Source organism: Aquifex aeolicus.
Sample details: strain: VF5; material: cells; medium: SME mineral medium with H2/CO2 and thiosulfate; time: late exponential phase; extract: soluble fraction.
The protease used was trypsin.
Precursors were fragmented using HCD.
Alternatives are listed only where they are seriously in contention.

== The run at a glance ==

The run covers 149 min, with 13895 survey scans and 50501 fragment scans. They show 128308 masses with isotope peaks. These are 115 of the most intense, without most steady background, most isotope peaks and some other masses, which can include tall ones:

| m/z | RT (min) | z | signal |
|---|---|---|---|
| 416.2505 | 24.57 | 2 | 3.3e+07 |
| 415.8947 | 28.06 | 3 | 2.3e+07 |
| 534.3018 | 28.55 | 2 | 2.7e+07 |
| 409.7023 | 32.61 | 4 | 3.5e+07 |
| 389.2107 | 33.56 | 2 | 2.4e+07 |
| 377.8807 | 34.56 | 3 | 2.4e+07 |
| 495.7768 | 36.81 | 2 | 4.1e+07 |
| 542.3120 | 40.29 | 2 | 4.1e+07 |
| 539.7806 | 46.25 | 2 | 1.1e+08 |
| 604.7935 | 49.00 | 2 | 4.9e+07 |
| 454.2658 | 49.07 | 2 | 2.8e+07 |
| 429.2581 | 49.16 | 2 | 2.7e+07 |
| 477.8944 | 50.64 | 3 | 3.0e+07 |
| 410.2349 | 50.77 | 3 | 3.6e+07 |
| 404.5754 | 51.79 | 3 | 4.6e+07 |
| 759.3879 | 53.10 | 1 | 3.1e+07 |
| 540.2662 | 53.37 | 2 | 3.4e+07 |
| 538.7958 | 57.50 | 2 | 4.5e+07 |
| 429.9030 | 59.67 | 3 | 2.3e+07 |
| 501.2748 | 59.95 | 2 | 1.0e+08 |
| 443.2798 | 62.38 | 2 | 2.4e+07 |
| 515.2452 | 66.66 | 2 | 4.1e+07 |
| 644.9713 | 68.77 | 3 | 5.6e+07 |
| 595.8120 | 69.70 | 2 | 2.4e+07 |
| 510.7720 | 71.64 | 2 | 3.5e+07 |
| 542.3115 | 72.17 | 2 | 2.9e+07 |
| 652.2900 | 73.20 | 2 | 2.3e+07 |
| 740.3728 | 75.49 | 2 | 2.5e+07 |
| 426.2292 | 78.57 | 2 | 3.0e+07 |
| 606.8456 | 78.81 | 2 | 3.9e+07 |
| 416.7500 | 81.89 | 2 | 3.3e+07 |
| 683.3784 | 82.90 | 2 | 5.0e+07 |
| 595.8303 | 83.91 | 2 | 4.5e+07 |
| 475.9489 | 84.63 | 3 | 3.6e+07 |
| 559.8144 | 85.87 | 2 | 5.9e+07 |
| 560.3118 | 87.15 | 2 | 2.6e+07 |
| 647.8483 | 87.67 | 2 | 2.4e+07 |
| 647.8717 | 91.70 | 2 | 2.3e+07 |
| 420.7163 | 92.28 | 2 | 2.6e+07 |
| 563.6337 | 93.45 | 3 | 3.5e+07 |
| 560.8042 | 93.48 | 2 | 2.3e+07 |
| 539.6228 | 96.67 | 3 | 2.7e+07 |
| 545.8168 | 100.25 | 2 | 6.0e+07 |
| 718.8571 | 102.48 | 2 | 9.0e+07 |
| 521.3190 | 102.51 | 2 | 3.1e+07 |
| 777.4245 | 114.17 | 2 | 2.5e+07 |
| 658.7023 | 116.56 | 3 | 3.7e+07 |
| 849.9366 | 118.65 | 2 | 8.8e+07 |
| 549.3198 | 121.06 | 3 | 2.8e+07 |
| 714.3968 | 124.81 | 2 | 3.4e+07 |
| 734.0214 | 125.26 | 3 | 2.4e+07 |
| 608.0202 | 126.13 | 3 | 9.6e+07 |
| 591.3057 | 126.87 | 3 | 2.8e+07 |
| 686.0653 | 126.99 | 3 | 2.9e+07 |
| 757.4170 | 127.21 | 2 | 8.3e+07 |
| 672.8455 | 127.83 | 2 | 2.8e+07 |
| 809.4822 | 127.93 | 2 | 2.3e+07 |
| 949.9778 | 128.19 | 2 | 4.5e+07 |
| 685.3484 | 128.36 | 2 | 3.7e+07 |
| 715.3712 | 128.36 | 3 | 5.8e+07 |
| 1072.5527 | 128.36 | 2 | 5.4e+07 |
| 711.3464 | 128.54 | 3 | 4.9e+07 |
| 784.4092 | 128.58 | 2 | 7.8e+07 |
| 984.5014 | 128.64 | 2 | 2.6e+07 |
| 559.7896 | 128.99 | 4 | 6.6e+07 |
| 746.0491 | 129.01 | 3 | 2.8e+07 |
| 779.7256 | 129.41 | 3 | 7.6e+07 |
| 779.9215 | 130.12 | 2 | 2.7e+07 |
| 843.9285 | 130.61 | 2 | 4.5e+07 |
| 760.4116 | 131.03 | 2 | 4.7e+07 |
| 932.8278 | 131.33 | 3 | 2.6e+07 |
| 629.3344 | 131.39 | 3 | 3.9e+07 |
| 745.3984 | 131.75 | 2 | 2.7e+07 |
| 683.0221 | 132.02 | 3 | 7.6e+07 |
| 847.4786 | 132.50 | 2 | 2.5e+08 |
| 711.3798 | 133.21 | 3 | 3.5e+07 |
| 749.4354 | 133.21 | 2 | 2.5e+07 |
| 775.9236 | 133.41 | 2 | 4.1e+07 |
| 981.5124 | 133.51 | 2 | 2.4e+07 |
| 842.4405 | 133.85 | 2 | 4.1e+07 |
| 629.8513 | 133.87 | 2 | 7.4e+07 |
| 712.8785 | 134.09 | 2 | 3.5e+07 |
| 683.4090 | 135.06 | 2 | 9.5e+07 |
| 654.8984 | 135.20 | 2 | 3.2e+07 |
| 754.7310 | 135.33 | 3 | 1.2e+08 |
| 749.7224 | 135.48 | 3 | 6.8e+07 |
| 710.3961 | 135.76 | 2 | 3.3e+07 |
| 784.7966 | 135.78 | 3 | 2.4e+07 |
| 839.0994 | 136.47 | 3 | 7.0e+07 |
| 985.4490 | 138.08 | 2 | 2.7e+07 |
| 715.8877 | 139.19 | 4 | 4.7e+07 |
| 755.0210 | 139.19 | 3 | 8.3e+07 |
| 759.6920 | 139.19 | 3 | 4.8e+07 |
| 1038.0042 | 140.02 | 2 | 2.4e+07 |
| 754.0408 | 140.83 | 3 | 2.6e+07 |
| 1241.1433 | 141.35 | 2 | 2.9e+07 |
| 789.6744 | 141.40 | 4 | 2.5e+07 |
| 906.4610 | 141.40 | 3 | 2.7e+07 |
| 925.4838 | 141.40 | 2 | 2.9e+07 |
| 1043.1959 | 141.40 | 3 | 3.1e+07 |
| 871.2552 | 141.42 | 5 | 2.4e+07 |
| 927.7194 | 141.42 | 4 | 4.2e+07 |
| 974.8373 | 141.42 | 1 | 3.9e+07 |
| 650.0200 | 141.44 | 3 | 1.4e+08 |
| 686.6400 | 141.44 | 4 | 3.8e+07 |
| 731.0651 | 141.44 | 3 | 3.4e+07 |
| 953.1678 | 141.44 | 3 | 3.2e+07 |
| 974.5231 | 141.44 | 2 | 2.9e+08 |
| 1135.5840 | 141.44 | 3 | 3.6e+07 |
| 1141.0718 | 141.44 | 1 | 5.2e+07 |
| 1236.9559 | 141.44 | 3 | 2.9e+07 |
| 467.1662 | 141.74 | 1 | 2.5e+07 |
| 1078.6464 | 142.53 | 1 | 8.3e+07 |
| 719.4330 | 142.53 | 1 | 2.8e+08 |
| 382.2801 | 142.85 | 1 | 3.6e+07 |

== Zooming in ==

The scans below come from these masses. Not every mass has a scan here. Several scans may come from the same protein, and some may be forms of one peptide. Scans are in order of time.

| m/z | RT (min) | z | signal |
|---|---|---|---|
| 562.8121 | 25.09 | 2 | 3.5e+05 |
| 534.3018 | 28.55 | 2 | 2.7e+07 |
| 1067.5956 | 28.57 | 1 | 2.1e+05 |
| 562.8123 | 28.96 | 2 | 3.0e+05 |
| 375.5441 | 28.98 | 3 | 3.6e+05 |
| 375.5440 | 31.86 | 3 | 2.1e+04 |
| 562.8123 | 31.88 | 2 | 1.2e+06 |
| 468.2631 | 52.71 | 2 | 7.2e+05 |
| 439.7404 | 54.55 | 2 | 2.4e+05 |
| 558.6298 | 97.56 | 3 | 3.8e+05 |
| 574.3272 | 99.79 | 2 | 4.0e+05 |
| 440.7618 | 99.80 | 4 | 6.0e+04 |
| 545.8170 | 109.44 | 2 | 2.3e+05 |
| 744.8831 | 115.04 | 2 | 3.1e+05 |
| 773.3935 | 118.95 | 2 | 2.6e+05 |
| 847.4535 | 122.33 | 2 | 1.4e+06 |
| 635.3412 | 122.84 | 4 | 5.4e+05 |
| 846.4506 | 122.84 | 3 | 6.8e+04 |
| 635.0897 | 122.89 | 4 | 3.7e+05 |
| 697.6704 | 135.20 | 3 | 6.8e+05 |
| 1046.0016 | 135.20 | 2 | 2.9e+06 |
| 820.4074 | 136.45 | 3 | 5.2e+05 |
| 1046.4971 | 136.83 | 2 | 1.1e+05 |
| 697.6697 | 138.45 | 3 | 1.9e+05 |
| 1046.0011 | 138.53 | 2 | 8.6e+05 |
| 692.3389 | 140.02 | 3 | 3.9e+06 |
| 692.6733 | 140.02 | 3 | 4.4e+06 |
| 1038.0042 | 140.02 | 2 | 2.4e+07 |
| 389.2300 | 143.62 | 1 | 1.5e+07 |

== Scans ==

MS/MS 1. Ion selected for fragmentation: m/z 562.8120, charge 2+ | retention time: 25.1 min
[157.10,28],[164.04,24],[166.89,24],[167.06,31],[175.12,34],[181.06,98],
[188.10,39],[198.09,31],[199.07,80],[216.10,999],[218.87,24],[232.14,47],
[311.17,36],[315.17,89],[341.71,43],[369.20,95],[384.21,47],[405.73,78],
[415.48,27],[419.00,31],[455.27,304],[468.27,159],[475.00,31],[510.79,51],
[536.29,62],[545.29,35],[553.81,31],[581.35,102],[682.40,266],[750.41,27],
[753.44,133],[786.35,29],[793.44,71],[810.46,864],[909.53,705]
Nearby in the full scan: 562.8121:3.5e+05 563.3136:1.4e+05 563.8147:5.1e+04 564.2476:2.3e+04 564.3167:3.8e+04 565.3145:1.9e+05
Labelled peaks: 157.10 [int. VG], 175.12 [y1], 188.10 [a2], 198.09 [b2-H2O], 199.07 [b2-NH3], 216.10 [b2], 315.17 [b3], 341.71 [y5^2], 369.20 [y2], 405.73 [y7^2], 455.27 [y8^2], 468.27 [y3], 510.79 [y9-NH3^2], 553.81 [precursor-H2O^2], 581.35 [y4], 682.40 [y5], 753.44 [y6], 793.44 [y7-NH3], 810.46 [y7], 909.53 [y8]
Peptide matches: {"SQVGATIVH(cam)R": 0.70}
Source protein: Myo-inositol-1-phosphate synthase GAPDH-like domain-containing protein (aq_1763, O67641), if the peptide is right

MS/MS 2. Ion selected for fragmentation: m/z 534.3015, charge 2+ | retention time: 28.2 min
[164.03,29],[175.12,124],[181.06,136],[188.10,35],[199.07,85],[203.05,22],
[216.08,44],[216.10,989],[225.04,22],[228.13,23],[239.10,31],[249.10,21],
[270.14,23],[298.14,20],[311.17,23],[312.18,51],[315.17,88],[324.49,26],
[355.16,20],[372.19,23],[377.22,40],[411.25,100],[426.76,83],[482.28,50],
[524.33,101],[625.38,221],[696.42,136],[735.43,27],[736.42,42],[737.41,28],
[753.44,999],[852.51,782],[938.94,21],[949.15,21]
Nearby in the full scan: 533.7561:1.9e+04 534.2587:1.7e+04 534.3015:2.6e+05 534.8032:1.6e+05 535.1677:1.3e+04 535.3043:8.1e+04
Labelled peaks: 175.12 [y1], 188.10 [a2], 199.07 [b2-NH3], 216.10 [b2], 228.13 [int. QV], 298.14 [b3-NH3], 312.18 [y2], 315.17 [b3], 355.16 [b4-NH3], 372.19 [b4], 377.22 [y7^2], 411.25 [y3], 426.76 [y8^2], 482.28 [y9-NH3^2], 524.33 [y4], 625.38 [y5], 696.42 [y6], 735.43 [y7-H2O], 736.42 [y7-NH3], 753.44 [y7], 852.51 [y8]
Peptide matches: {"SQVGATIVHR": 0.99}
Source protein: Myo-inositol-1-phosphate synthase GAPDH-like domain-containing protein (aq_1763, O67641)

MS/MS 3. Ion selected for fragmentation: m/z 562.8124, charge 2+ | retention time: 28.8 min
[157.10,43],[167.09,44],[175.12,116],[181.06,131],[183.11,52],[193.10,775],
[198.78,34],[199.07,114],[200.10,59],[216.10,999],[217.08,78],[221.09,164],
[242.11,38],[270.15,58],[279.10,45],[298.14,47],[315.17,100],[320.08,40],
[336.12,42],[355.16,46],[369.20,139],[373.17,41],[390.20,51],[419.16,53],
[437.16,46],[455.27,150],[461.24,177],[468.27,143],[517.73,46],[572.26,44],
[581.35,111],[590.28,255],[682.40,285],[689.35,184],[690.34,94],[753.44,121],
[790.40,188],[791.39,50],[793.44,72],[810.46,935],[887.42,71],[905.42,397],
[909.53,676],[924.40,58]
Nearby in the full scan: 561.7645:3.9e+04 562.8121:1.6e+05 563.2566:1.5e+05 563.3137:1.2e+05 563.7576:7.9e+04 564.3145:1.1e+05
Compared with scan 2, the neutral mass is about 57.02 Da heavier. Shared peaks include that scan's b2, b3 and y1. Shifted by that mass: scan 2's y2 to 369.20, y3 to 468.27, y4 to 581.35, y5 to 682.40, y6 to 753.44.
Labelled peaks: 157.10 [int. VG], 175.12 [y1], 199.07 [b2-NH3], 216.10 [b2], 298.14 [b3-NH3], 315.17 [b3], 355.16 [b4-NH3], 369.20 [y2], 455.27 [y8^2], 468.27 [y3], 581.35 [y4], 682.40 [y5], 753.44 [y6], 793.44 [y7-NH3], 810.46 [y7], 909.53 [y8]
Peptide matches: {"SQVGATIVH(cam)R": 0.90}
Source protein: Myo-inositol-1-phosphate synthase GAPDH-like domain-containing protein (aq_1763, O67641)

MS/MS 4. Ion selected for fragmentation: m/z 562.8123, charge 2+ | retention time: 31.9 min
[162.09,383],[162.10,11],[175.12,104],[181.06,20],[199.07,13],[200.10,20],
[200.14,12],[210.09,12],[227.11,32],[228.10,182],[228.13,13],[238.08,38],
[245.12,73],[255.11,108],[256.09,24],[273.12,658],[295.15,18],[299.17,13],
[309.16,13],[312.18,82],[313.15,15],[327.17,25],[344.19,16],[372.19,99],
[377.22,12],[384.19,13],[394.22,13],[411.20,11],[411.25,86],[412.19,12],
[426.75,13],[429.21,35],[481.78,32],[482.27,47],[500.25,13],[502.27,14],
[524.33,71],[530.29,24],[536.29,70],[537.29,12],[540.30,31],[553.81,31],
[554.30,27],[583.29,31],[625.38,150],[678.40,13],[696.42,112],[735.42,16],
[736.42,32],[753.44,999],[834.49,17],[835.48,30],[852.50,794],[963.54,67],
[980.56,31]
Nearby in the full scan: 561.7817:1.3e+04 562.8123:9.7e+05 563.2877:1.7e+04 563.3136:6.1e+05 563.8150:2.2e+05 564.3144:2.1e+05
Against scan 2, this peptide measures about 57.02 Da heavier. The peaks in common include scan 2's y3, y4, y5, y6, y7, y7^2, y8 and y8^2. Moved by the same mass: scan 2's b2 to 273.12, b3 to 372.19, b4 to 429.21.
Labelled peaks: 175.12 [y1], 200.14 [int. QV-CO], 228.13 [int. QV], 245.12 [a2], 255.11 [b2-H2O], 256.09 [b2-NH3], 273.12 [b2], 295.15 [y2-NH3], 312.18 [y2], 344.19 [a3], 372.19 [b3], 377.22 [y7^2], 394.22 [y3-NH3], 411.20 [b4-H2O], 411.25 [y3], 412.19 [b4-NH3], 426.75 [y8^2], 429.21 [b4], 481.78 [y9-H2O^2], 482.27 [y9-NH3^2], 500.25 [b5], 524.33 [y4], 553.81 [precursor-H2O^2], 554.30 [precursor-NH3^2], 583.29 [b6-H2O], 625.38 [y5], 678.40 [y6-H2O], 696.42 [y6], 735.42 [y7-H2O], 736.42 [y7-NH3], 753.44 [y7], 834.49 [y8-H2O], 835.48 [y8-NH3], 852.50 [y8], 963.54 [y9-NH3], 980.56 [y9]
Peptide matches: {"(cam)-SQVGATIVHR": 0.85}
Source protein: Myo-inositol-1-phosphate synthase GAPDH-like domain-containing protein (aq_1763, O67641)

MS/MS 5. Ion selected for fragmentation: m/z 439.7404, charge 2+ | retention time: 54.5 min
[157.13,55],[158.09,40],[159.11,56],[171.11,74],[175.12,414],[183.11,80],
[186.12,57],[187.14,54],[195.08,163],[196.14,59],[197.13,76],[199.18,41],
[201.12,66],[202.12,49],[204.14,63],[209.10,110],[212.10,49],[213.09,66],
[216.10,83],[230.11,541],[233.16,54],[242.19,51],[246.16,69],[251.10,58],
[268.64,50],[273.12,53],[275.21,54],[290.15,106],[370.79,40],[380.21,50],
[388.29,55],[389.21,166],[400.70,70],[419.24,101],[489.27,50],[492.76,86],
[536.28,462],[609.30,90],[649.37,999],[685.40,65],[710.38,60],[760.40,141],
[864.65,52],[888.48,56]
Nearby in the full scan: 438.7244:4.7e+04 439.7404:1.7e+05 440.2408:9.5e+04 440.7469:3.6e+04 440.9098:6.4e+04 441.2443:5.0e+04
Labelled peaks: 158.09 [y1-NH3], 175.12 [y1], 202.12 [a2], 212.10 [b2-H2O], 213.09 [b2-NH3], 230.11 [b2], 268.64 [y4^2], 273.12 [y2-NH3], 290.15 [y2], 380.21 [y6-H2O^2], 389.21 [y3], 536.28 [y4], 649.37 [y5], 760.40 [y6-NH3]
Peptide matches: {"TQLFVDR": 0.99}
Source protein: Myo-inositol-1-phosphate synthase GAPDH-like domain-containing protein (aq_1763, O67641)

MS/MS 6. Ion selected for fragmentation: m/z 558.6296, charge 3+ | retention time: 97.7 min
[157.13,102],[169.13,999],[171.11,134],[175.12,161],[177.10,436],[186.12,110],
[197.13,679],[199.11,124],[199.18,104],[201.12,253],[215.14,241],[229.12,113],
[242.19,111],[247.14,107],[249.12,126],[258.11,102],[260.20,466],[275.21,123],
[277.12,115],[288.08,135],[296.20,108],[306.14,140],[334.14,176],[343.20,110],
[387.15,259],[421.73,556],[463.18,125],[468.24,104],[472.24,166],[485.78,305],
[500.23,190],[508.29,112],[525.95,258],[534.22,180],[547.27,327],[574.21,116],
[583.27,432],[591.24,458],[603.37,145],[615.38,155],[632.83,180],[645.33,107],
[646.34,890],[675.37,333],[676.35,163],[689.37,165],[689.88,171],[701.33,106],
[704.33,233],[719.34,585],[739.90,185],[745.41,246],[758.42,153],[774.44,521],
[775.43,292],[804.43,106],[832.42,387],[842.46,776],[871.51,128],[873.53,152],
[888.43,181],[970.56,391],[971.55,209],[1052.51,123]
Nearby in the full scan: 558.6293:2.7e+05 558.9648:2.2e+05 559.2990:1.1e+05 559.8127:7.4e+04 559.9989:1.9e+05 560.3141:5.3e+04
Labelled peaks: 186.12 [b1], 242.19 [y2-H2O], 258.11 [int. EAG], 260.20 [y2], 288.08 [int. GDD], 296.20 [int. PVV], 387.15 [int. EEAG], 421.73 [y8^2], 468.24 [int. PVVGD], 472.24 [y4-H2O], 547.27 [y5], 583.27 [int. PVVGDD], 646.34 [y6], 701.33 [b6-H2O], 719.34 [b6], 745.41 [y7], 804.43 [a7], 832.42 [b7], 842.46 [y8]
Peptide matches: {"(cam)-KFEEAGIPVVGDDIK": 0.45, "K(cam)FEEAGIPVVGDDIK": 0.25, "KFEE(cam)AGIPVVGDDIK": 0.10, "KFE(cam)EAGIPVVGDDIK": 0.05}
Source protein: Myo-inositol-1-phosphate synthase GAPDH-like domain-containing protein (aq_1763, O67641)

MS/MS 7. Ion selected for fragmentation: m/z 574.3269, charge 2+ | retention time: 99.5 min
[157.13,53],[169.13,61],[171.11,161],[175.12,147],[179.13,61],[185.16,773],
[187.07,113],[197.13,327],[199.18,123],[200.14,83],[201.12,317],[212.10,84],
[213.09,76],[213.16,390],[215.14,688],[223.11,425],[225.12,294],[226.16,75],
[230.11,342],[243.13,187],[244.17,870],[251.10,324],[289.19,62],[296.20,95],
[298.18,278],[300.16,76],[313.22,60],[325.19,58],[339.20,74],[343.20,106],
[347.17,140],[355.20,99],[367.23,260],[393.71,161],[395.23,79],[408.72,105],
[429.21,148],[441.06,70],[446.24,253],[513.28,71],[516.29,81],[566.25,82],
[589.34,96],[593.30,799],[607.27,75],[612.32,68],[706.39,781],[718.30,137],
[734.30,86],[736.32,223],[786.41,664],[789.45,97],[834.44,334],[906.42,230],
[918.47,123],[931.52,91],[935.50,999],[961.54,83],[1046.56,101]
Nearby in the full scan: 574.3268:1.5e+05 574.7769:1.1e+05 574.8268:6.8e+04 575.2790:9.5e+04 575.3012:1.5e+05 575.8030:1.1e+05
Labelled peaks: 175.12 [y1], 185.16 [a2], 213.16 [b2], 296.20 [b3-H2O], 325.19 [int. LTQ-H2O], 343.20 [int. LTQ], 347.17 [y2], 408.72 [y6-H2O^2], 429.21 [y3-NH3], 446.24 [y3], 593.30 [y4], 706.39 [y5], 834.44 [y6], 918.47 [y7-NH3], 935.50 [y7]
Peptide matches: {"VLTQLFVD(cam)R": 0.90}
Source protein: Myo-inositol-1-phosphate synthase GAPDH-like domain-containing protein (aq_1763, O67641)

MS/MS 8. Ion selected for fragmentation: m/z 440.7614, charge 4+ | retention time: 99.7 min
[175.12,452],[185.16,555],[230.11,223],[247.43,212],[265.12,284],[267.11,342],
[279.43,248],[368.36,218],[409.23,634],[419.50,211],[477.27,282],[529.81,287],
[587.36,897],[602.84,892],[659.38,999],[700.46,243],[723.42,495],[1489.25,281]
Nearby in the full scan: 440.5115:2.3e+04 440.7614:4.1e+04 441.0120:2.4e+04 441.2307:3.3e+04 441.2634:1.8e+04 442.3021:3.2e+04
Labelled peaks: 175.12 [y1], 185.16 [a2], 230.11 [int. TQ], 602.84 [y10^2], 659.38 [y11^2], 723.42 [y12^2]
Peptide matches: {"VLTQLFVDRGVKLDR isolated at M+1": 0.90}
Source protein: Myo-inositol-1-phosphate synthase GAPDH-like domain-containing protein (aq_1763, O67641)

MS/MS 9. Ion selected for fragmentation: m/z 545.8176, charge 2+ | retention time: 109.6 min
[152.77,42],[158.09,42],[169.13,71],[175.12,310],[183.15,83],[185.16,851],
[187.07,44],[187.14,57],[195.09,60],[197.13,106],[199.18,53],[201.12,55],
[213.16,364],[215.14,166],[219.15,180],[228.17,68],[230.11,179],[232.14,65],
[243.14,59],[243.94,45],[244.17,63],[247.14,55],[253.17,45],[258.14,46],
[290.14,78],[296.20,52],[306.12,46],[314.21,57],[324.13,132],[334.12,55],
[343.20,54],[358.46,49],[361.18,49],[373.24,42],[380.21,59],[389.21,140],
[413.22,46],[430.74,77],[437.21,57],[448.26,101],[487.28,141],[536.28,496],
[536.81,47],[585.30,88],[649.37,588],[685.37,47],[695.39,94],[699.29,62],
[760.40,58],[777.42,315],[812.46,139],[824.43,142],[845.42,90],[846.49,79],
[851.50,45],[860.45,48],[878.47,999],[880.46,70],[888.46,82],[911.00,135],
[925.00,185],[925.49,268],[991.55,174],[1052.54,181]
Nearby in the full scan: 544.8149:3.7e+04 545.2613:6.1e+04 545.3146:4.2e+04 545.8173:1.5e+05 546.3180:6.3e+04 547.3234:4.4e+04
Against scan 7, this peptide measures about 57.02 Da lighter. Shared peaks include that scan's b2 and y1. Shifted by that mass: scan 7's y2 to 290.14, y3 to 389.21, y4 to 536.28, y5 to 649.37, y6 to 777.42.
Labelled peaks: 158.09 [y1-NH3], 175.12 [y1], 185.16 [a2], 187.14 [int. LT-CO], 197.13 [int. LT-H2O], 213.16 [b2], 215.14 [int. LT], 219.15 [int. FV-CO], 230.11 [int. TQ], 247.14 [int. FV], 290.14 [y2], 296.20 [b3-H2O], 314.21 [b3], 343.20 [int. LTQ], 380.21 [y6-H2O^2], 389.21 [y3], 430.74 [y7-H2O^2], 487.28 [y8-H2O^2], 536.28 [y4], 536.81 [precursor-H2O^2], 649.37 [y5], 760.40 [y6-NH3], 777.42 [y6], 860.45 [y7-H2O], 878.47 [y7], 991.55 [y8]
Peptide matches: {"VLTQLFVDR": 0.99}
Source protein: Myo-inositol-1-phosphate synthase GAPDH-like domain-containing protein (aq_1763, O67641)

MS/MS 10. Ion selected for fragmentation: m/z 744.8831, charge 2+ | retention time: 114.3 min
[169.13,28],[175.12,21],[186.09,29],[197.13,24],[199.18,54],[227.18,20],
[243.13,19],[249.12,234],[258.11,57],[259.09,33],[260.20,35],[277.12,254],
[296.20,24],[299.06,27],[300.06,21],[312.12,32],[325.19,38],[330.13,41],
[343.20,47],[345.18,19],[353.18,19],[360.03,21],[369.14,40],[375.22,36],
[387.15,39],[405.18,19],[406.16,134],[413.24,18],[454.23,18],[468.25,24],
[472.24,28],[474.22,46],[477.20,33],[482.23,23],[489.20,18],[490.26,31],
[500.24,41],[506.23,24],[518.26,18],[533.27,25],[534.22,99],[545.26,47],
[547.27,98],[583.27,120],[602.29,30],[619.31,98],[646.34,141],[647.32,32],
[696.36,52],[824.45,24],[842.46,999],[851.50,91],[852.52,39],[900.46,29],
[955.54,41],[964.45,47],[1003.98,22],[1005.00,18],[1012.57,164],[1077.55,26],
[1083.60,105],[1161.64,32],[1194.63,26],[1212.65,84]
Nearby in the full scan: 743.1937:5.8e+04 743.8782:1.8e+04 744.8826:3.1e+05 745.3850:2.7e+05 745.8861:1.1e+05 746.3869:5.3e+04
Labelled peaks: 169.13 [int. PV-CO], 197.13 [int. PV], 249.12 [a2], 258.11 [int. EAG], 259.09 [int. EE], 260.20 [y2], 277.12 [b2], 296.20 [int. PVV], 312.12 [int. EEA-H2O], 330.13 [int. EEA], 375.22 [y3], 387.15 [int. EEAG], 406.16 [b3], 468.25 [int. PVVGD], 472.24 [y4-H2O], 477.20 [b4], 506.23 [a5], 534.22 [b5], 547.27 [y5], 583.27 [int. PVVGDD], 646.34 [y6], 824.45 [y8-H2O], 842.46 [y8], 955.54 [y9], 1012.57 [y10], 1083.60 [y11], 1194.63 [y12-H2O], 1212.65 [y12]
Peptide matches: {"FEEAGIPVVGDDIK": 0.99}
Source protein: Myo-inositol-1-phosphate synthase GAPDH-like domain-containing protein (aq_1763, O67641)

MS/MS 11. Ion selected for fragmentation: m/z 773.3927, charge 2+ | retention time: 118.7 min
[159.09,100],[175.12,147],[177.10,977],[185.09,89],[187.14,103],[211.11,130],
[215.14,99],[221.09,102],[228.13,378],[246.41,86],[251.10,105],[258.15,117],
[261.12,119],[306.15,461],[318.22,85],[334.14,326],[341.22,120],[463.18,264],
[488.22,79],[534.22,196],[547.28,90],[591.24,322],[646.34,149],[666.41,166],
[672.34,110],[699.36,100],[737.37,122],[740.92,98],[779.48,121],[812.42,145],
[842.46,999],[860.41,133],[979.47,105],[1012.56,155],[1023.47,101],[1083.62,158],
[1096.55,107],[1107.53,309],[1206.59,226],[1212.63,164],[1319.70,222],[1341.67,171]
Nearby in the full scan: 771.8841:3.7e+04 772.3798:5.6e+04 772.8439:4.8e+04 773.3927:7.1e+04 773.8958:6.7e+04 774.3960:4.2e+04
Relative to scan 10, this peptide measures about 57.02 Da heavier. The peaks in common include scan 10's y5, y6, y8, y10, y11 and y12. Moved by the same mass: that scan's b2 to 334.14, b3 to 463.18, b4 to 534.22, b5 to 591.24.
Labelled peaks: 177.10 [a1], 306.15 [a2], 334.14 [b2], 463.18 [b3], 534.22 [b4], 547.28 [y5], 591.24 [b5], 646.34 [y6], 842.46 [y8], 1012.56 [y10], 1083.62 [y11], 1212.63 [y12], 1341.67 [y13]
Peptide matches: {"(cam)-FEEAGIPVVGDDIK": 0.85, "FE(cam)EAGIPVVGDDIK": 0.05}
Source protein: Myo-inositol-1-phosphate synthase GAPDH-like domain-containing protein (aq_1763, O67641)

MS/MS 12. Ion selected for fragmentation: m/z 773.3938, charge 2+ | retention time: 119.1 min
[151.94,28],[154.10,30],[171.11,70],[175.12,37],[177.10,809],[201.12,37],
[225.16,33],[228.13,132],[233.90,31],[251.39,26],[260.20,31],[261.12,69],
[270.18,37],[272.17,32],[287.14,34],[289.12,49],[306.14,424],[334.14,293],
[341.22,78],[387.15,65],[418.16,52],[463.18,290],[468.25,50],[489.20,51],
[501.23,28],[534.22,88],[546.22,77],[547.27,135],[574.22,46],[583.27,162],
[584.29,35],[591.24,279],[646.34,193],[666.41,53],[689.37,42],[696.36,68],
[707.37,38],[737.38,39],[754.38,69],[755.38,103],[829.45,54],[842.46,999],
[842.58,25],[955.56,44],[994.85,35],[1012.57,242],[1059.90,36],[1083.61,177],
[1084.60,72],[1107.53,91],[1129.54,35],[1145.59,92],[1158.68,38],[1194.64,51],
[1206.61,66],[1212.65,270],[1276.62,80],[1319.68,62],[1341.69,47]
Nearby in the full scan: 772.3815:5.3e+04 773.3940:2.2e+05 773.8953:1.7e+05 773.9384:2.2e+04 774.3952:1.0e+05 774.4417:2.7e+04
Same precursor as scan 11 and at about the same time. Shared peaks include that scan's b5, y5, y6, y8, y10, y11, y12 and y13.
Labelled peaks: 171.11 [int. GI], 177.10 [a1], 260.20 [y2], 306.14 [a2], 334.14 [b2], 387.15 [int. EEAG], 463.18 [b3], 468.25 [int. PVVGD], 534.22 [b4], 547.27 [y5], 583.27 [int. PVVGDD], 591.24 [b5], 646.34 [y6], 842.46 [y8], 1012.57 [y10], 1083.61 [y11], 1194.64 [y12-H2O], 1212.65 [y12], 1341.69 [y13]
Peptide matches: {"(cam)-FEEAGIPVVGDDIK": 0.85}
Source protein: Myo-inositol-1-phosphate synthase GAPDH-like domain-containing protein (aq_1763, O67641)

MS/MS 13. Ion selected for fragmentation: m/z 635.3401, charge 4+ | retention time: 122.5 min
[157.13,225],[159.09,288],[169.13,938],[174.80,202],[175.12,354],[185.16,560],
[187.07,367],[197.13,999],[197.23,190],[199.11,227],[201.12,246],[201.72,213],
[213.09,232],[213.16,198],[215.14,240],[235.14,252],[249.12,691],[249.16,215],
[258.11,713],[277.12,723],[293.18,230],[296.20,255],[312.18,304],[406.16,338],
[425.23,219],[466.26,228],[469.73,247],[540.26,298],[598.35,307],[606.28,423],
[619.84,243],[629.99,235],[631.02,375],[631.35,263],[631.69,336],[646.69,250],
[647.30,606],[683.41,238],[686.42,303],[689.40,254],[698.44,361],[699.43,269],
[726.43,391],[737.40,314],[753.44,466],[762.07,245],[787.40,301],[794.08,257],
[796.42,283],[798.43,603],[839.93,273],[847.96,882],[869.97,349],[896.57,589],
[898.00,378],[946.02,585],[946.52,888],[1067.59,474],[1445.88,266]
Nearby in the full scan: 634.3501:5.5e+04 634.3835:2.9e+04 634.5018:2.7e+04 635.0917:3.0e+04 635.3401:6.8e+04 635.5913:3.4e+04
Labelled peaks: 175.12 [y1], 249.12 [a2], 258.11 [int. EAG], 277.12 [b2], 296.20 [int. PVV], 312.18 [y2], 406.16 [b3], 598.35 [y11^2], 631.02 [y18^3], 647.30 [b6], 753.44 [y7], 798.43 [y15^2], 847.96 [y16^2], 946.02 [y18^2], 946.52 [y18^2 iso1], 1067.59 [y10]
Peptide matches: {"FEEAGIPVVGDDIKSQVGATIVHR isolated at M+1": 0.90}
Source protein: Myo-inositol-1-phosphate synthase GAPDH-like domain-containing protein (aq_1763, O67641)

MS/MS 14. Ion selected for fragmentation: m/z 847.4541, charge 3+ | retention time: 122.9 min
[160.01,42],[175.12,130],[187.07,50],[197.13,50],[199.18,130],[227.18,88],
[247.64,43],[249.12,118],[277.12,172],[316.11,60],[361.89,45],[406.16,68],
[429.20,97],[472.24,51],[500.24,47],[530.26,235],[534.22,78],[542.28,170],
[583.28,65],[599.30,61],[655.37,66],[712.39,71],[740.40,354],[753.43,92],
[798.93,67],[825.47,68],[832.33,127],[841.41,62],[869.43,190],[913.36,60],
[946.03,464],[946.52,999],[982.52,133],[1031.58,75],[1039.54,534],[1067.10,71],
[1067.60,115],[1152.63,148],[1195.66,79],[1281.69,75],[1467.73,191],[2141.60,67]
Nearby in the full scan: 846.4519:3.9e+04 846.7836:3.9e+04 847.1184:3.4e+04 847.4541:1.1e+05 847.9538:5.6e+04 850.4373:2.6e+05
Labelled peaks: 175.12 [y1], 249.12 [a2], 277.12 [b2], 406.16 [b3], 472.24 [int. DDIK], 534.22 [b5], 712.39 [y13^2], 753.43 [y7], 946.03 [y18^2], 946.52 [y18^2 iso1], 1067.60 [y10]
Peptide matches: {"FEEAGIPVVGDDIKSQVGATIVHR isolated at M+3": 0.90}
Source protein: Myo-inositol-1-phosphate synthase GAPDH-like domain-containing protein (aq_1763, O67641)

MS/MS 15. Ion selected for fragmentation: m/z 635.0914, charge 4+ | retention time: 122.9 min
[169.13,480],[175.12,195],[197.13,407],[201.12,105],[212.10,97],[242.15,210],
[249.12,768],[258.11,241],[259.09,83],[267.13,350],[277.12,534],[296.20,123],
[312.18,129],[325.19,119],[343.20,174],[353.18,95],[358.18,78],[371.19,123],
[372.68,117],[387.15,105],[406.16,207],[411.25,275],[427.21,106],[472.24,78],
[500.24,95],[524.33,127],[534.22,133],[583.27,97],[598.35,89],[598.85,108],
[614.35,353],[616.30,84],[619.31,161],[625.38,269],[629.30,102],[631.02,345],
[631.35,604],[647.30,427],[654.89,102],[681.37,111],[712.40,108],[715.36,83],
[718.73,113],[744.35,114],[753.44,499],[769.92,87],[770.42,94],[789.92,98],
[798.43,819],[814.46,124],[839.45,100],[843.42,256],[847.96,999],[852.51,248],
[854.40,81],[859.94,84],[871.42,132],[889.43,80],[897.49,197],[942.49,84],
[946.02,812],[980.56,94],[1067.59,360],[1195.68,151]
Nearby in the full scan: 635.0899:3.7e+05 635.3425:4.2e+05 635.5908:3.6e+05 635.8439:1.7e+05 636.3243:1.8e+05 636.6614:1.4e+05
Compared with scan 10, this peptide measures about 1048.58 Da heavier. The peaks in common include that scan's b2, b3 and b5.
Labelled peaks: 169.13 [int. PV-CO], 175.12 [y1], 197.13 [int. PV], 242.15 [int. AGI], 249.12 [a2], 258.11 [int. EAG], 259.09 [int. EE], 277.12 [b2], 296.20 [int. PVV], 312.18 [y2], 343.20 [int. GATI], 371.19 [int. EAGI], 387.15 [int. EEAG], 406.16 [b3], 411.25 [y3], 472.24 [int. DDIK], 524.33 [y4], 534.22 [b5], 583.27 [int. PVVGDD], 598.35 [y11^2], 598.85 [y11^2 iso1], 619.31 [a6], 625.38 [y5], 629.30 [b6-H2O], 631.02 [y18^3], 631.35 [y18^3 iso1], 647.30 [b6], 654.89 [y12^2], 712.40 [y13^2], 744.35 [b7], 753.44 [y7], 769.92 [y14^2], 770.42 [y14^2 iso1], 789.92 [y15-NH3^2], 798.43 [y15^2], 839.45 [y16-NH3^2], 843.42 [b8], 847.96 [y16^2], 852.51 [y8], 897.49 [y17^2], 942.49 [b9], 946.02 [y18^2], 980.56 [y9], 1067.59 [y10]
Peptide matches: {"FEEAGIPVVGDDIKSQVGATIVHR": 0.99}
Source protein: Myo-inositol-1-phosphate synthase GAPDH-like domain-containing protein (aq_1763, O67641)

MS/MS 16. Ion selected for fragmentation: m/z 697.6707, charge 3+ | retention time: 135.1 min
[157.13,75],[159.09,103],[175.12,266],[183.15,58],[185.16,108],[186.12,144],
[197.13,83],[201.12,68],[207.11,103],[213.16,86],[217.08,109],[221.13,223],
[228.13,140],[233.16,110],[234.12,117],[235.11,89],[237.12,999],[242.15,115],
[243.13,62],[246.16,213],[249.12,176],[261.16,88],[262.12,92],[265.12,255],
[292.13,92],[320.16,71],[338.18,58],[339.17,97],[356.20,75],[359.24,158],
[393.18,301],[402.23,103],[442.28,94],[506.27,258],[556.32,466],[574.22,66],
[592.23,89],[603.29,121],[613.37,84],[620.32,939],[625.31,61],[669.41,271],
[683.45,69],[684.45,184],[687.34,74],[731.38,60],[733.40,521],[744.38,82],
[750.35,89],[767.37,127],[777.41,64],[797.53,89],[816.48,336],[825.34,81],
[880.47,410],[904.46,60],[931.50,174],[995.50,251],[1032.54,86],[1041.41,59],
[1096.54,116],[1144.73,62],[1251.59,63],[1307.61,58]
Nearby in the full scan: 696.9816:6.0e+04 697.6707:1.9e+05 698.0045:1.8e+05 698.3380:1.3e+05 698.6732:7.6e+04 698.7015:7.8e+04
Labelled peaks: 175.12 [y1], 217.08 [int. TD], 228.13 [int. LN], 233.16 [int. FL-CO], 234.12 [int. NF-CO], 237.12 [a2], 242.15 [int. QL], 246.16 [y2], 261.16 [int. FL], 262.12 [int. NF], 265.12 [b2], 292.13 [int. YQ], 356.20 [int. QLN], 359.24 [y3], 393.18 [b3], 442.28 [y4-CH4SO], 556.32 [y5-CH4SO], 603.29 [y5-NH3], 620.32 [y5], 669.41 [y6-CH4SO], 733.40 [y6], 750.35 [b6-NH3], 767.37 [b6], 816.48 [y7-CH4SO], 880.47 [y7], 931.50 [y8-CH4SO], 995.50 [y8], 1032.54 [y9-CH4SO], 1096.54 [y9], 1307.61 [y12-NH3]
Peptide matches: {"TYQLNFGGNTDFLNM(ox)LAR": 0.99}
Source protein: Myo-inositol-1-phosphate synthase GAPDH-like domain-containing protein (aq_1763, O67641)

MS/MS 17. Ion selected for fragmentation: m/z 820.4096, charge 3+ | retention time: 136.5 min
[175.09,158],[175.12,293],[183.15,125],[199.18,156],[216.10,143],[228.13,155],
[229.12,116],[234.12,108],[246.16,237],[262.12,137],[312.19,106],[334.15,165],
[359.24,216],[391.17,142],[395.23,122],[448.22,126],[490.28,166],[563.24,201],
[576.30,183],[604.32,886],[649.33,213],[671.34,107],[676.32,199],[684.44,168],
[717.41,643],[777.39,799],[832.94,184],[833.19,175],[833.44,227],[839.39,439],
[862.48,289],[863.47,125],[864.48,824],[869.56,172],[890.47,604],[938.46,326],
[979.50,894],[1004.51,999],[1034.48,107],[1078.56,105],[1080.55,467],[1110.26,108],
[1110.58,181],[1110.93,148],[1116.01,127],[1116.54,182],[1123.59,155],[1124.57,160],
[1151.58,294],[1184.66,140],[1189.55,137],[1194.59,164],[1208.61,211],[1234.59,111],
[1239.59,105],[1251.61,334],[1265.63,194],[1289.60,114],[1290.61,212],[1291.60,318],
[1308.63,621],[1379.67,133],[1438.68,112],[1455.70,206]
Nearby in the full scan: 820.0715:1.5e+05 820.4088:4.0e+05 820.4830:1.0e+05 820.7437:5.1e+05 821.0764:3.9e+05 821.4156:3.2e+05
Against scan 16, this peptide measures about 368.22 Da heavier. Shared peaks include that scan's y1, y2 and y3.
Labelled peaks: 175.12 [y1], 216.10 [int. NT], 228.13 [int. LN], 229.12 [b2], 234.12 [int. NF-CO], 246.16 [y2], 262.12 [int. NF], 359.24 [y3], 490.28 [y4], 576.30 [b9^2], 604.32 [y5], 649.33 [b5], 717.41 [y6], 777.39 [b6], 862.48 [a7], 864.48 [y7], 890.47 [b7], 979.50 [y8], 1004.51 [b8], 1080.55 [y9], 1123.59 [a9], 1151.58 [b9], 1194.59 [y10], 1208.61 [b10], 1234.59 [y11-NH3], 1251.61 [y11], 1265.63 [b11], 1291.60 [y12-NH3], 1308.63 [y12], 1379.67 [b12], 1438.68 [y13-NH3], 1455.70 [y13]
Peptide matches: {"LDRTYQLNFGGNTDFLNMLAR": 0.99}
Source protein: Myo-inositol-1-phosphate synthase GAPDH-like domain-containing protein (aq_1763, O67641)

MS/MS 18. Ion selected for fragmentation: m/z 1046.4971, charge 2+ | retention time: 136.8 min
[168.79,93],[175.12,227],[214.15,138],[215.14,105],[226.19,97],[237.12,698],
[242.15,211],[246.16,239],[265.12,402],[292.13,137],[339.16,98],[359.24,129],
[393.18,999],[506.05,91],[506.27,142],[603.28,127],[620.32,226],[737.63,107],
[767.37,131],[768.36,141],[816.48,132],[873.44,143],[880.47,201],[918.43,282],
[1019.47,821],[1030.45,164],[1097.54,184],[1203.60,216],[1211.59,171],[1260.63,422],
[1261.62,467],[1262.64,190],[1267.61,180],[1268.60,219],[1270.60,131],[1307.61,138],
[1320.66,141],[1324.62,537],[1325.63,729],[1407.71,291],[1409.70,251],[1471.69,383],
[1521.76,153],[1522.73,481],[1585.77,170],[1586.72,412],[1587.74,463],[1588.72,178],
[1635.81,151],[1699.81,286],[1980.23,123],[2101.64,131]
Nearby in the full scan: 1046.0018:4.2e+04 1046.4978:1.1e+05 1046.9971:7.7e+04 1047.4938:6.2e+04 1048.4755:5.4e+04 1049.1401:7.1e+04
Against scan 16, the neutral mass is about 0.99 Da heavier. The peaks in common include that scan's b2, b3, y1, y2, y3, y5 and y7. Moved by the same mass: scan 16's b6 to 768.36.
Labelled peaks: 175.12 [y1], 214.15 [int. QL-CO], 237.12 [a2], 242.15 [int. QL], 246.16 [y2], 265.12 [b2], 292.13 [int. YQ], 359.24 [y3], 393.18 [b3], 603.28 [b5-H2O], 620.32 [y5], 768.36 [b6], 816.48 [y7-CH4SO], 880.47 [y7], 1260.63 [y12-CH4SO], 1267.61 [y11], 1268.60 [y11 iso1], 1307.61 [y12-NH3], 1324.62 [y12], 1325.63 [y12 iso1], 1471.69 [y13], 1522.73 [y14-CH4SO], 1586.72 [b14], 1587.74 [b14 iso1], 1635.81 [y15-CH4SO], 1699.81 [y15]
Peptide matches: {"TYQLN(deam)FGGNTDFLNM(ox)LAR": 0.99}
Source protein: Myo-inositol-1-phosphate synthase GAPDH-like domain-containing protein (aq_1763, O67641)

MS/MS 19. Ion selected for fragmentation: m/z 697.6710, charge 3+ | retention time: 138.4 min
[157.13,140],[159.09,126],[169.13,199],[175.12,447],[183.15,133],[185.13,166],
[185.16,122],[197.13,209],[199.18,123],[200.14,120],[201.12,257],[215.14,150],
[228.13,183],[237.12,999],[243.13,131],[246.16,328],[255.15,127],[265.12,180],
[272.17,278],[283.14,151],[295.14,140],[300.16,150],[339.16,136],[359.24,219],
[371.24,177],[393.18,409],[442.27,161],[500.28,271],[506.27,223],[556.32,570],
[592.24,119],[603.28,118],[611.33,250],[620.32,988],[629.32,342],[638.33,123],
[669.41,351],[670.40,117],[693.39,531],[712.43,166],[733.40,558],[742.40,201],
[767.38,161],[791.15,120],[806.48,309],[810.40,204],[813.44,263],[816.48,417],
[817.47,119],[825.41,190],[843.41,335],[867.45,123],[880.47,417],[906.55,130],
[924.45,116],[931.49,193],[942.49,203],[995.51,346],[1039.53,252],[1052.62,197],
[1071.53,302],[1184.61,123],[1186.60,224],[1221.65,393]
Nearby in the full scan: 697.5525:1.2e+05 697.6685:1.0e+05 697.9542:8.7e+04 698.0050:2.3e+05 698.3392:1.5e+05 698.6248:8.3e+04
Same precursor as scan 16, but 3 min later. Recurring here: that scan's b3, b6, y1, y2, y3, y6, y7 and y8.
Labelled peaks: 175.12 [y1], 237.12 [a2], 246.16 [y2], 265.12 [b2], 359.24 [y3], 393.18 [b3], 442.27 [y4-CH4SO], 556.32 [y5-CH4SO], 603.28 [b5-NH3], 733.40 [y6], 767.38 [b6], 816.48 [y7-CH4SO], 880.47 [y7], 931.49 [y8-CH4SO], 995.51 [y8]
Peptide matches: {"TYQLNFGGNTDFLNM(ox)LAR": 0.99}
Source protein: Myo-inositol-1-phosphate synthase GAPDH-like domain-containing protein (aq_1763, O67641)

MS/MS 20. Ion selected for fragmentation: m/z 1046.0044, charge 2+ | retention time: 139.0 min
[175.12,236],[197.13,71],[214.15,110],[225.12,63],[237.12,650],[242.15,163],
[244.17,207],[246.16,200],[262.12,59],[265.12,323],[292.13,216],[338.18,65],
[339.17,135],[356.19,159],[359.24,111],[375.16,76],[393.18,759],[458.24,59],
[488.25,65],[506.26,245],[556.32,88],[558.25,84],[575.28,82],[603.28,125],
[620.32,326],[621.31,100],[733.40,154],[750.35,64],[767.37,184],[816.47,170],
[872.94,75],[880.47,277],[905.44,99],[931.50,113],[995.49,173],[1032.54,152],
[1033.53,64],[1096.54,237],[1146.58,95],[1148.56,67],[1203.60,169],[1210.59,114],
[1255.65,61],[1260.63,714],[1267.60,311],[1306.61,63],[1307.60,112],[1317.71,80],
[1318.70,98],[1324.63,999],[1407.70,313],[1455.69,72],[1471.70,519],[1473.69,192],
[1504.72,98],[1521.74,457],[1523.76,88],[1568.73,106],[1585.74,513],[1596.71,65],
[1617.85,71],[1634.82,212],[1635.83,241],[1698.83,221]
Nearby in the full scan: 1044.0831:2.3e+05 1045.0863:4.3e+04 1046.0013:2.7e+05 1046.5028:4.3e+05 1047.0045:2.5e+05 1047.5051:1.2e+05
The same neutral mass as scan 19, at another charge. Shared peaks include scan 19's b3, b6, y1, y2, y3, y6, y7 and y8.
Labelled peaks: 175.12 [y1], 214.15 [int. QL-CO], 237.12 [a2], 242.15 [int. QL], 246.16 [y2], 262.12 [int. NF], 265.12 [b2], 292.13 [int. YQ], 356.19 [int. QLN], 359.24 [y3], 375.16 [b3-H2O], 393.18 [b3], 488.25 [b4-H2O], 506.26 [b4], 556.32 [y5-CH4SO], 603.28 [b5-NH3], 620.32 [b5], 733.40 [y6], 750.35 [b6-NH3], 767.37 [b6], 816.47 [y7-CH4SO], 880.47 [y7], 905.44 [y16-NH3^2], 931.50 [y8-CH4SO], 995.49 [y8], 1032.54 [y9-CH4SO], 1096.54 [y9], 1203.60 [y11-CH4SO], 1210.59 [y10], 1260.63 [y12-CH4SO], 1267.60 [y11], 1306.61 [y12-H2O], 1307.60 [y12-NH3], 1324.63 [y12], 1407.70 [y13-CH4SO], 1471.70 [b13], 1521.74 [y14-CH4SO], 1568.73 [b14-NH3], 1585.74 [b14], 1634.82 [y15-CH4SO], 1635.83 [y15-CH4SO iso1], 1698.83 [y15]
Peptide matches: {"TYQLNFGGNTDFLNM(ox)LAR": 0.99}
Source protein: Myo-inositol-1-phosphate synthase GAPDH-like domain-containing protein (aq_1763, O67641)

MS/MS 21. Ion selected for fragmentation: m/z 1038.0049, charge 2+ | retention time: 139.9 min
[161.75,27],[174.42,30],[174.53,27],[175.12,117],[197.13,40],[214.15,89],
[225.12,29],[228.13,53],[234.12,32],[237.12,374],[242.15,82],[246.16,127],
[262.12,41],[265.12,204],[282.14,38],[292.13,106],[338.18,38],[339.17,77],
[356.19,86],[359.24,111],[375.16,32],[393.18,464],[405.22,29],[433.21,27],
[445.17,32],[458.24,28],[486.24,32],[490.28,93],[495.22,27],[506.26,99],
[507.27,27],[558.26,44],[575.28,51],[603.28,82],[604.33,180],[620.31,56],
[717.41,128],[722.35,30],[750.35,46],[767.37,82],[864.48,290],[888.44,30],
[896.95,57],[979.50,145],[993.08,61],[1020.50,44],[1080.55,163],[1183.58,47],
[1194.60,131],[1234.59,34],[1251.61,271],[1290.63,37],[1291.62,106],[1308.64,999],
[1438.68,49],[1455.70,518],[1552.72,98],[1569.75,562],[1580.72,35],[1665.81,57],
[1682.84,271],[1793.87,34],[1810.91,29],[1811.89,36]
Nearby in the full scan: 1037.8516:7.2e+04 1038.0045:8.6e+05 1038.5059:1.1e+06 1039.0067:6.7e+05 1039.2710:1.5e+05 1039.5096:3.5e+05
Relative to scan 16, the neutral mass is about 16.00 Da lighter. Shared peaks include that scan's b2, b3, b6, y1, y2 and y3. Moved by the same mass: scan 16's y5 to 604.33, y6 to 717.41, y7 to 864.48, y8 to 979.50, y9 to 1080.55.
Labelled peaks: 175.12 [y1], 214.15 [int. QL-CO], 228.13 [int. LN], 234.12 [int. NF-CO], 237.12 [a2], 242.15 [int. QL], 246.16 [y2], 262.12 [int. NF], 265.12 [b2], 292.13 [int. YQ], 356.19 [int. QLN], 359.24 [y3], 375.16 [b3-H2O], 393.18 [b3], 405.22 [int. YQL], 490.28 [y4], 506.26 [b4], 603.28 [b5-NH3], 604.33 [y5], 620.31 [b5], 717.41 [y6], 750.35 [b6-NH3], 767.37 [b6], 864.48 [y7], 896.95 [y16-H2O^2], 979.50 [y8], 1080.55 [y9], 1194.60 [y10], 1234.59 [y11-NH3], 1251.61 [y11], 1290.63 [y12-H2O], 1291.62 [y12-NH3], 1308.64 [y12], 1438.68 [y13-NH3], 1455.70 [y13], 1552.72 [y14-NH3], 1569.75 [y14], 1665.81 [y15-NH3], 1682.84 [y15], 1793.87 [y16-NH3], 1810.91 [y16], 1811.89 [y16 iso1]
Peptide matches: {"TYQLNFGGNTDFLNMLAR": 0.99}
Source protein: Myo-inositol-1-phosphate synthase GAPDH-like domain-containing protein (aq_1763, O67641)

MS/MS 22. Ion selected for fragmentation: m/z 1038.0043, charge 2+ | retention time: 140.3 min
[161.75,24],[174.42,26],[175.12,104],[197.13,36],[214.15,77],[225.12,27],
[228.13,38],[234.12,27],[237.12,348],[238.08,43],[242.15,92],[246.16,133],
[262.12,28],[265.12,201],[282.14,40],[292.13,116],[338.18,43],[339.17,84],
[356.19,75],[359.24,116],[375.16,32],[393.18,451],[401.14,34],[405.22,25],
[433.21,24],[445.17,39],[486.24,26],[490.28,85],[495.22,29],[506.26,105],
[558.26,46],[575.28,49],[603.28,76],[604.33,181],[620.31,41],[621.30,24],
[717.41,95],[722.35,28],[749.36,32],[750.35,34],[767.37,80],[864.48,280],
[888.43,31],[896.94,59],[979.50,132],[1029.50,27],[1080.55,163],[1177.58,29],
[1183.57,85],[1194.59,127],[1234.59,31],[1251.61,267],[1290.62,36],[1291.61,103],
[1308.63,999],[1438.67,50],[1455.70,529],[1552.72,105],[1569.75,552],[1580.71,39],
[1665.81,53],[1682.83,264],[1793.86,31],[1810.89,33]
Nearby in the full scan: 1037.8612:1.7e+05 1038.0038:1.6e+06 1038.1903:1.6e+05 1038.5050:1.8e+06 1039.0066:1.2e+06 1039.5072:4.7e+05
The same precursor as scan 21 and at about the same time. The peaks in common include that scan's y9, y10, y11, y12, y13, y14, y15 and y16.
Labelled peaks: 175.12 [y1], 214.15 [int. QL-CO], 228.13 [int. LN], 234.12 [int. NF-CO], 237.12 [a2], 242.15 [int. QL], 246.16 [y2], 262.12 [int. NF], 265.12 [b2], 292.13 [int. YQ], 356.19 [int. QLN], 359.24 [y3], 375.16 [b3-H2O], 393.18 [b3], 405.22 [int. YQL], 490.28 [y4], 506.26 [b4], 603.28 [b5-NH3], 604.33 [y5], 620.31 [b5], 717.41 [y6], 749.36 [b6-H2O], 750.35 [b6-NH3], 767.37 [b6], 864.48 [y7], 896.94 [y16-H2O^2], 979.50 [y8], 1029.50 [precursor-NH3^2], 1080.55 [y9], 1177.58 [y10-NH3], 1194.59 [y10], 1234.59 [y11-NH3], 1251.61 [y11], 1290.62 [y12-H2O], 1291.61 [y12-NH3], 1308.63 [y12], 1438.67 [y13-NH3], 1455.70 [y13], 1552.72 [y14-NH3], 1569.75 [y14], 1665.81 [y15-NH3], 1682.83 [y15], 1793.86 [y16-NH3], 1810.89 [y16]
Peptide matches: {"TYQLNFGGNTDFLNMLAR": 0.99}
Source protein: Myo-inositol-1-phosphate synthase GAPDH-like domain-containing protein (aq_1763, O67641)

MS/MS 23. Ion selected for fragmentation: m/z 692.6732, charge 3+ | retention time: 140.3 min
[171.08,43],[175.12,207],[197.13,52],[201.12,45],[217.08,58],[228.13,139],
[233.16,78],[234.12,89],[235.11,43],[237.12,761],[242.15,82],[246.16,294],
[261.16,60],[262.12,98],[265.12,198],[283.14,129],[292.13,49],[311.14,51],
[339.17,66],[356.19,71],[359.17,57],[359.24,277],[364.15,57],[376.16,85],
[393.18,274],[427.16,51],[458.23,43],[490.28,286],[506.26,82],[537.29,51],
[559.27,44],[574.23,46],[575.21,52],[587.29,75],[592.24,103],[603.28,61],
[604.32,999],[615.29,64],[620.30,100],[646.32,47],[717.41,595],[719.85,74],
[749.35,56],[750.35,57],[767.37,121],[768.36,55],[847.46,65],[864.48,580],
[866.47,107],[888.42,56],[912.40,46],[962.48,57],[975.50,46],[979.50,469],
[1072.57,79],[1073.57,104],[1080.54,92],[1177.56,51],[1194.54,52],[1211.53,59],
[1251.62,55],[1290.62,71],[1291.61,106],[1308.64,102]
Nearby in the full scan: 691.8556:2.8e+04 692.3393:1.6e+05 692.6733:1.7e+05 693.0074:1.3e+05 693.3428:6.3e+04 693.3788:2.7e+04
Labelled peaks: 175.12 [y1], 217.08 [int. TD], 228.13 [int. LN], 233.16 [int. FL-CO], 234.12 [int. NF-CO], 237.12 [a2], 242.15 [int. QL], 246.16 [y2], 261.16 [int. FL], 262.12 [int. NF], 265.12 [b2], 292.13 [int. YQ], 356.19 [int. QLN], 359.17 [int. LNM], 359.24 [y3], 364.15 [int. TDF], 376.16 [int. NFGG], 393.18 [b3], 490.28 [y4], 506.26 [b4], 587.29 [y5-NH3], 603.28 [b5-NH3], 604.32 [y5], 620.30 [b5], 717.41 [y6], 750.35 [b6-NH3], 767.37 [b6], 864.48 [y7], 962.48 [y8-NH3], 979.50 [y8], 1080.54 [y9], 1177.56 [y10-NH3], 1211.53 [b11], 1251.62 [y11], 1290.62 [y12-H2O], 1291.61 [y12-NH3], 1308.64 [y12]
Peptide matches: {"TYQLNFGGNTDFLNMLAR isolated at M+1": 0.99}
Source protein: Myo-inositol-1-phosphate synthase GAPDH-like domain-containing protein (aq_1763, O67641)

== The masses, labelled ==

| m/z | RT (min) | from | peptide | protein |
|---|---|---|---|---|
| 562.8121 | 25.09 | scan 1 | SQVGATIVH(cam)R (uncertain) | Myo-inositol-1-phosphate synthase GAPDH-like domain-containing protein (O67641), if the peptide is right |
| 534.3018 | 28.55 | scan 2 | SQVGATIVHR | Myo-inositol-1-phosphate synthase GAPDH-like domain-containing protein (O67641) |
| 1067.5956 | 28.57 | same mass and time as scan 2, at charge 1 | SQVGATIVHR | Myo-inositol-1-phosphate synthase GAPDH-like domain-containing protein (O67641) |
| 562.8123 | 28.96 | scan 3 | SQVGATIVH(cam)R | Myo-inositol-1-phosphate synthase GAPDH-like domain-containing protein (O67641) |
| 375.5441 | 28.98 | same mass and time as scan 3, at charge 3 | SQVGATIVH(cam)R | Myo-inositol-1-phosphate synthase GAPDH-like domain-containing protein (O67641) |
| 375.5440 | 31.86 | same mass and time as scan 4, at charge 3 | (cam)-SQVGATIVHR | Myo-inositol-1-phosphate synthase GAPDH-like domain-containing protein (O67641) |
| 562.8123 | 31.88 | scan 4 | (cam)-SQVGATIVHR | Myo-inositol-1-phosphate synthase GAPDH-like domain-containing protein (O67641) |
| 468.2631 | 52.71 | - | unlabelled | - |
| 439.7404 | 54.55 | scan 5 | TQLFVDR | Myo-inositol-1-phosphate synthase GAPDH-like domain-containing protein (O67641) |
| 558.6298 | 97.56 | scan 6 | (cam)-KFEEAGIPVVGDDIK (site uncertain) | Myo-inositol-1-phosphate synthase GAPDH-like domain-containing protein (O67641) |
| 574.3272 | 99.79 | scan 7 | VLTQLFVD(cam)R | Myo-inositol-1-phosphate synthase GAPDH-like domain-containing protein (O67641) |
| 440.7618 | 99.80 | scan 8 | VLTQLFVDRGVKLDR isolated at M+1 | Myo-inositol-1-phosphate synthase GAPDH-like domain-containing protein (O67641) |
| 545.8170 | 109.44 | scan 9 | VLTQLFVDR | Myo-inositol-1-phosphate synthase GAPDH-like domain-containing protein (O67641) |
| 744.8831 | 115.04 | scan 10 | FEEAGIPVVGDDIK | Myo-inositol-1-phosphate synthase GAPDH-like domain-containing protein (O67641) |
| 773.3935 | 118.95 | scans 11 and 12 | (cam)-FEEAGIPVVGDDIK | Myo-inositol-1-phosphate synthase GAPDH-like domain-containing protein (O67641) |
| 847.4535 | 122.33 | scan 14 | FEEAGIPVVGDDIKSQVGATIVHR isolated at M+3 | Myo-inositol-1-phosphate synthase GAPDH-like domain-containing protein (O67641) |
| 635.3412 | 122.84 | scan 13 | FEEAGIPVVGDDIKSQVGATIVHR isolated at M+1 | Myo-inositol-1-phosphate synthase GAPDH-like domain-containing protein (O67641) |
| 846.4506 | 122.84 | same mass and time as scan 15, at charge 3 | FEEAGIPVVGDDIKSQVGATIVHR | Myo-inositol-1-phosphate synthase GAPDH-like domain-containing protein (O67641) |
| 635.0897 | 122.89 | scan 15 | FEEAGIPVVGDDIKSQVGATIVHR | Myo-inositol-1-phosphate synthase GAPDH-like domain-containing protein (O67641) |
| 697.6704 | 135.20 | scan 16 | TYQLNFGGNTDFLNM(ox)LAR | Myo-inositol-1-phosphate synthase GAPDH-like domain-containing protein (O67641) |
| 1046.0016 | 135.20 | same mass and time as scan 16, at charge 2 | TYQLNFGGNTDFLNM(ox)LAR | Myo-inositol-1-phosphate synthase GAPDH-like domain-containing protein (O67641) |
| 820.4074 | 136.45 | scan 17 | LDRTYQLNFGGNTDFLNMLAR | Myo-inositol-1-phosphate synthase GAPDH-like domain-containing protein (O67641) |
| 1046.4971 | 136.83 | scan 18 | TYQLN(deam)FGGNTDFLNM(ox)LAR | Myo-inositol-1-phosphate synthase GAPDH-like domain-containing protein (O67641) |
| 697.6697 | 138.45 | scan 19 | TYQLNFGGNTDFLNM(ox)LAR | Myo-inositol-1-phosphate synthase GAPDH-like domain-containing protein (O67641) |
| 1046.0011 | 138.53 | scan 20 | TYQLNFGGNTDFLNM(ox)LAR | Myo-inositol-1-phosphate synthase GAPDH-like domain-containing protein (O67641) |
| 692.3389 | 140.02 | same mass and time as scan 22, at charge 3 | TYQLNFGGNTDFLNMLAR | Myo-inositol-1-phosphate synthase GAPDH-like domain-containing protein (O67641) |
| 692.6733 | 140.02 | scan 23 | TYQLNFGGNTDFLNMLAR isolated at M+1 | Myo-inositol-1-phosphate synthase GAPDH-like domain-containing protein (O67641) |
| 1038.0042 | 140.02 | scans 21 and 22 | TYQLNFGGNTDFLNMLAR | Myo-inositol-1-phosphate synthase GAPDH-like domain-containing protein (O67641) |
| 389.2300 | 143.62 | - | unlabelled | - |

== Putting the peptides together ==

- Scans 2, 3, 4, 5, 6, 7, 8, 9, 10, 11, 12, 13, 14, 15, 16, 17, 18, 19, 20, 21, 22 and 23: 9 peptides of Myo-inositol-1-phosphate synthase GAPDH-like domain-containing protein (aq_1763, O67641). These scans cover residues 178-235 of its 364 residues. Scan 1 may belong here too.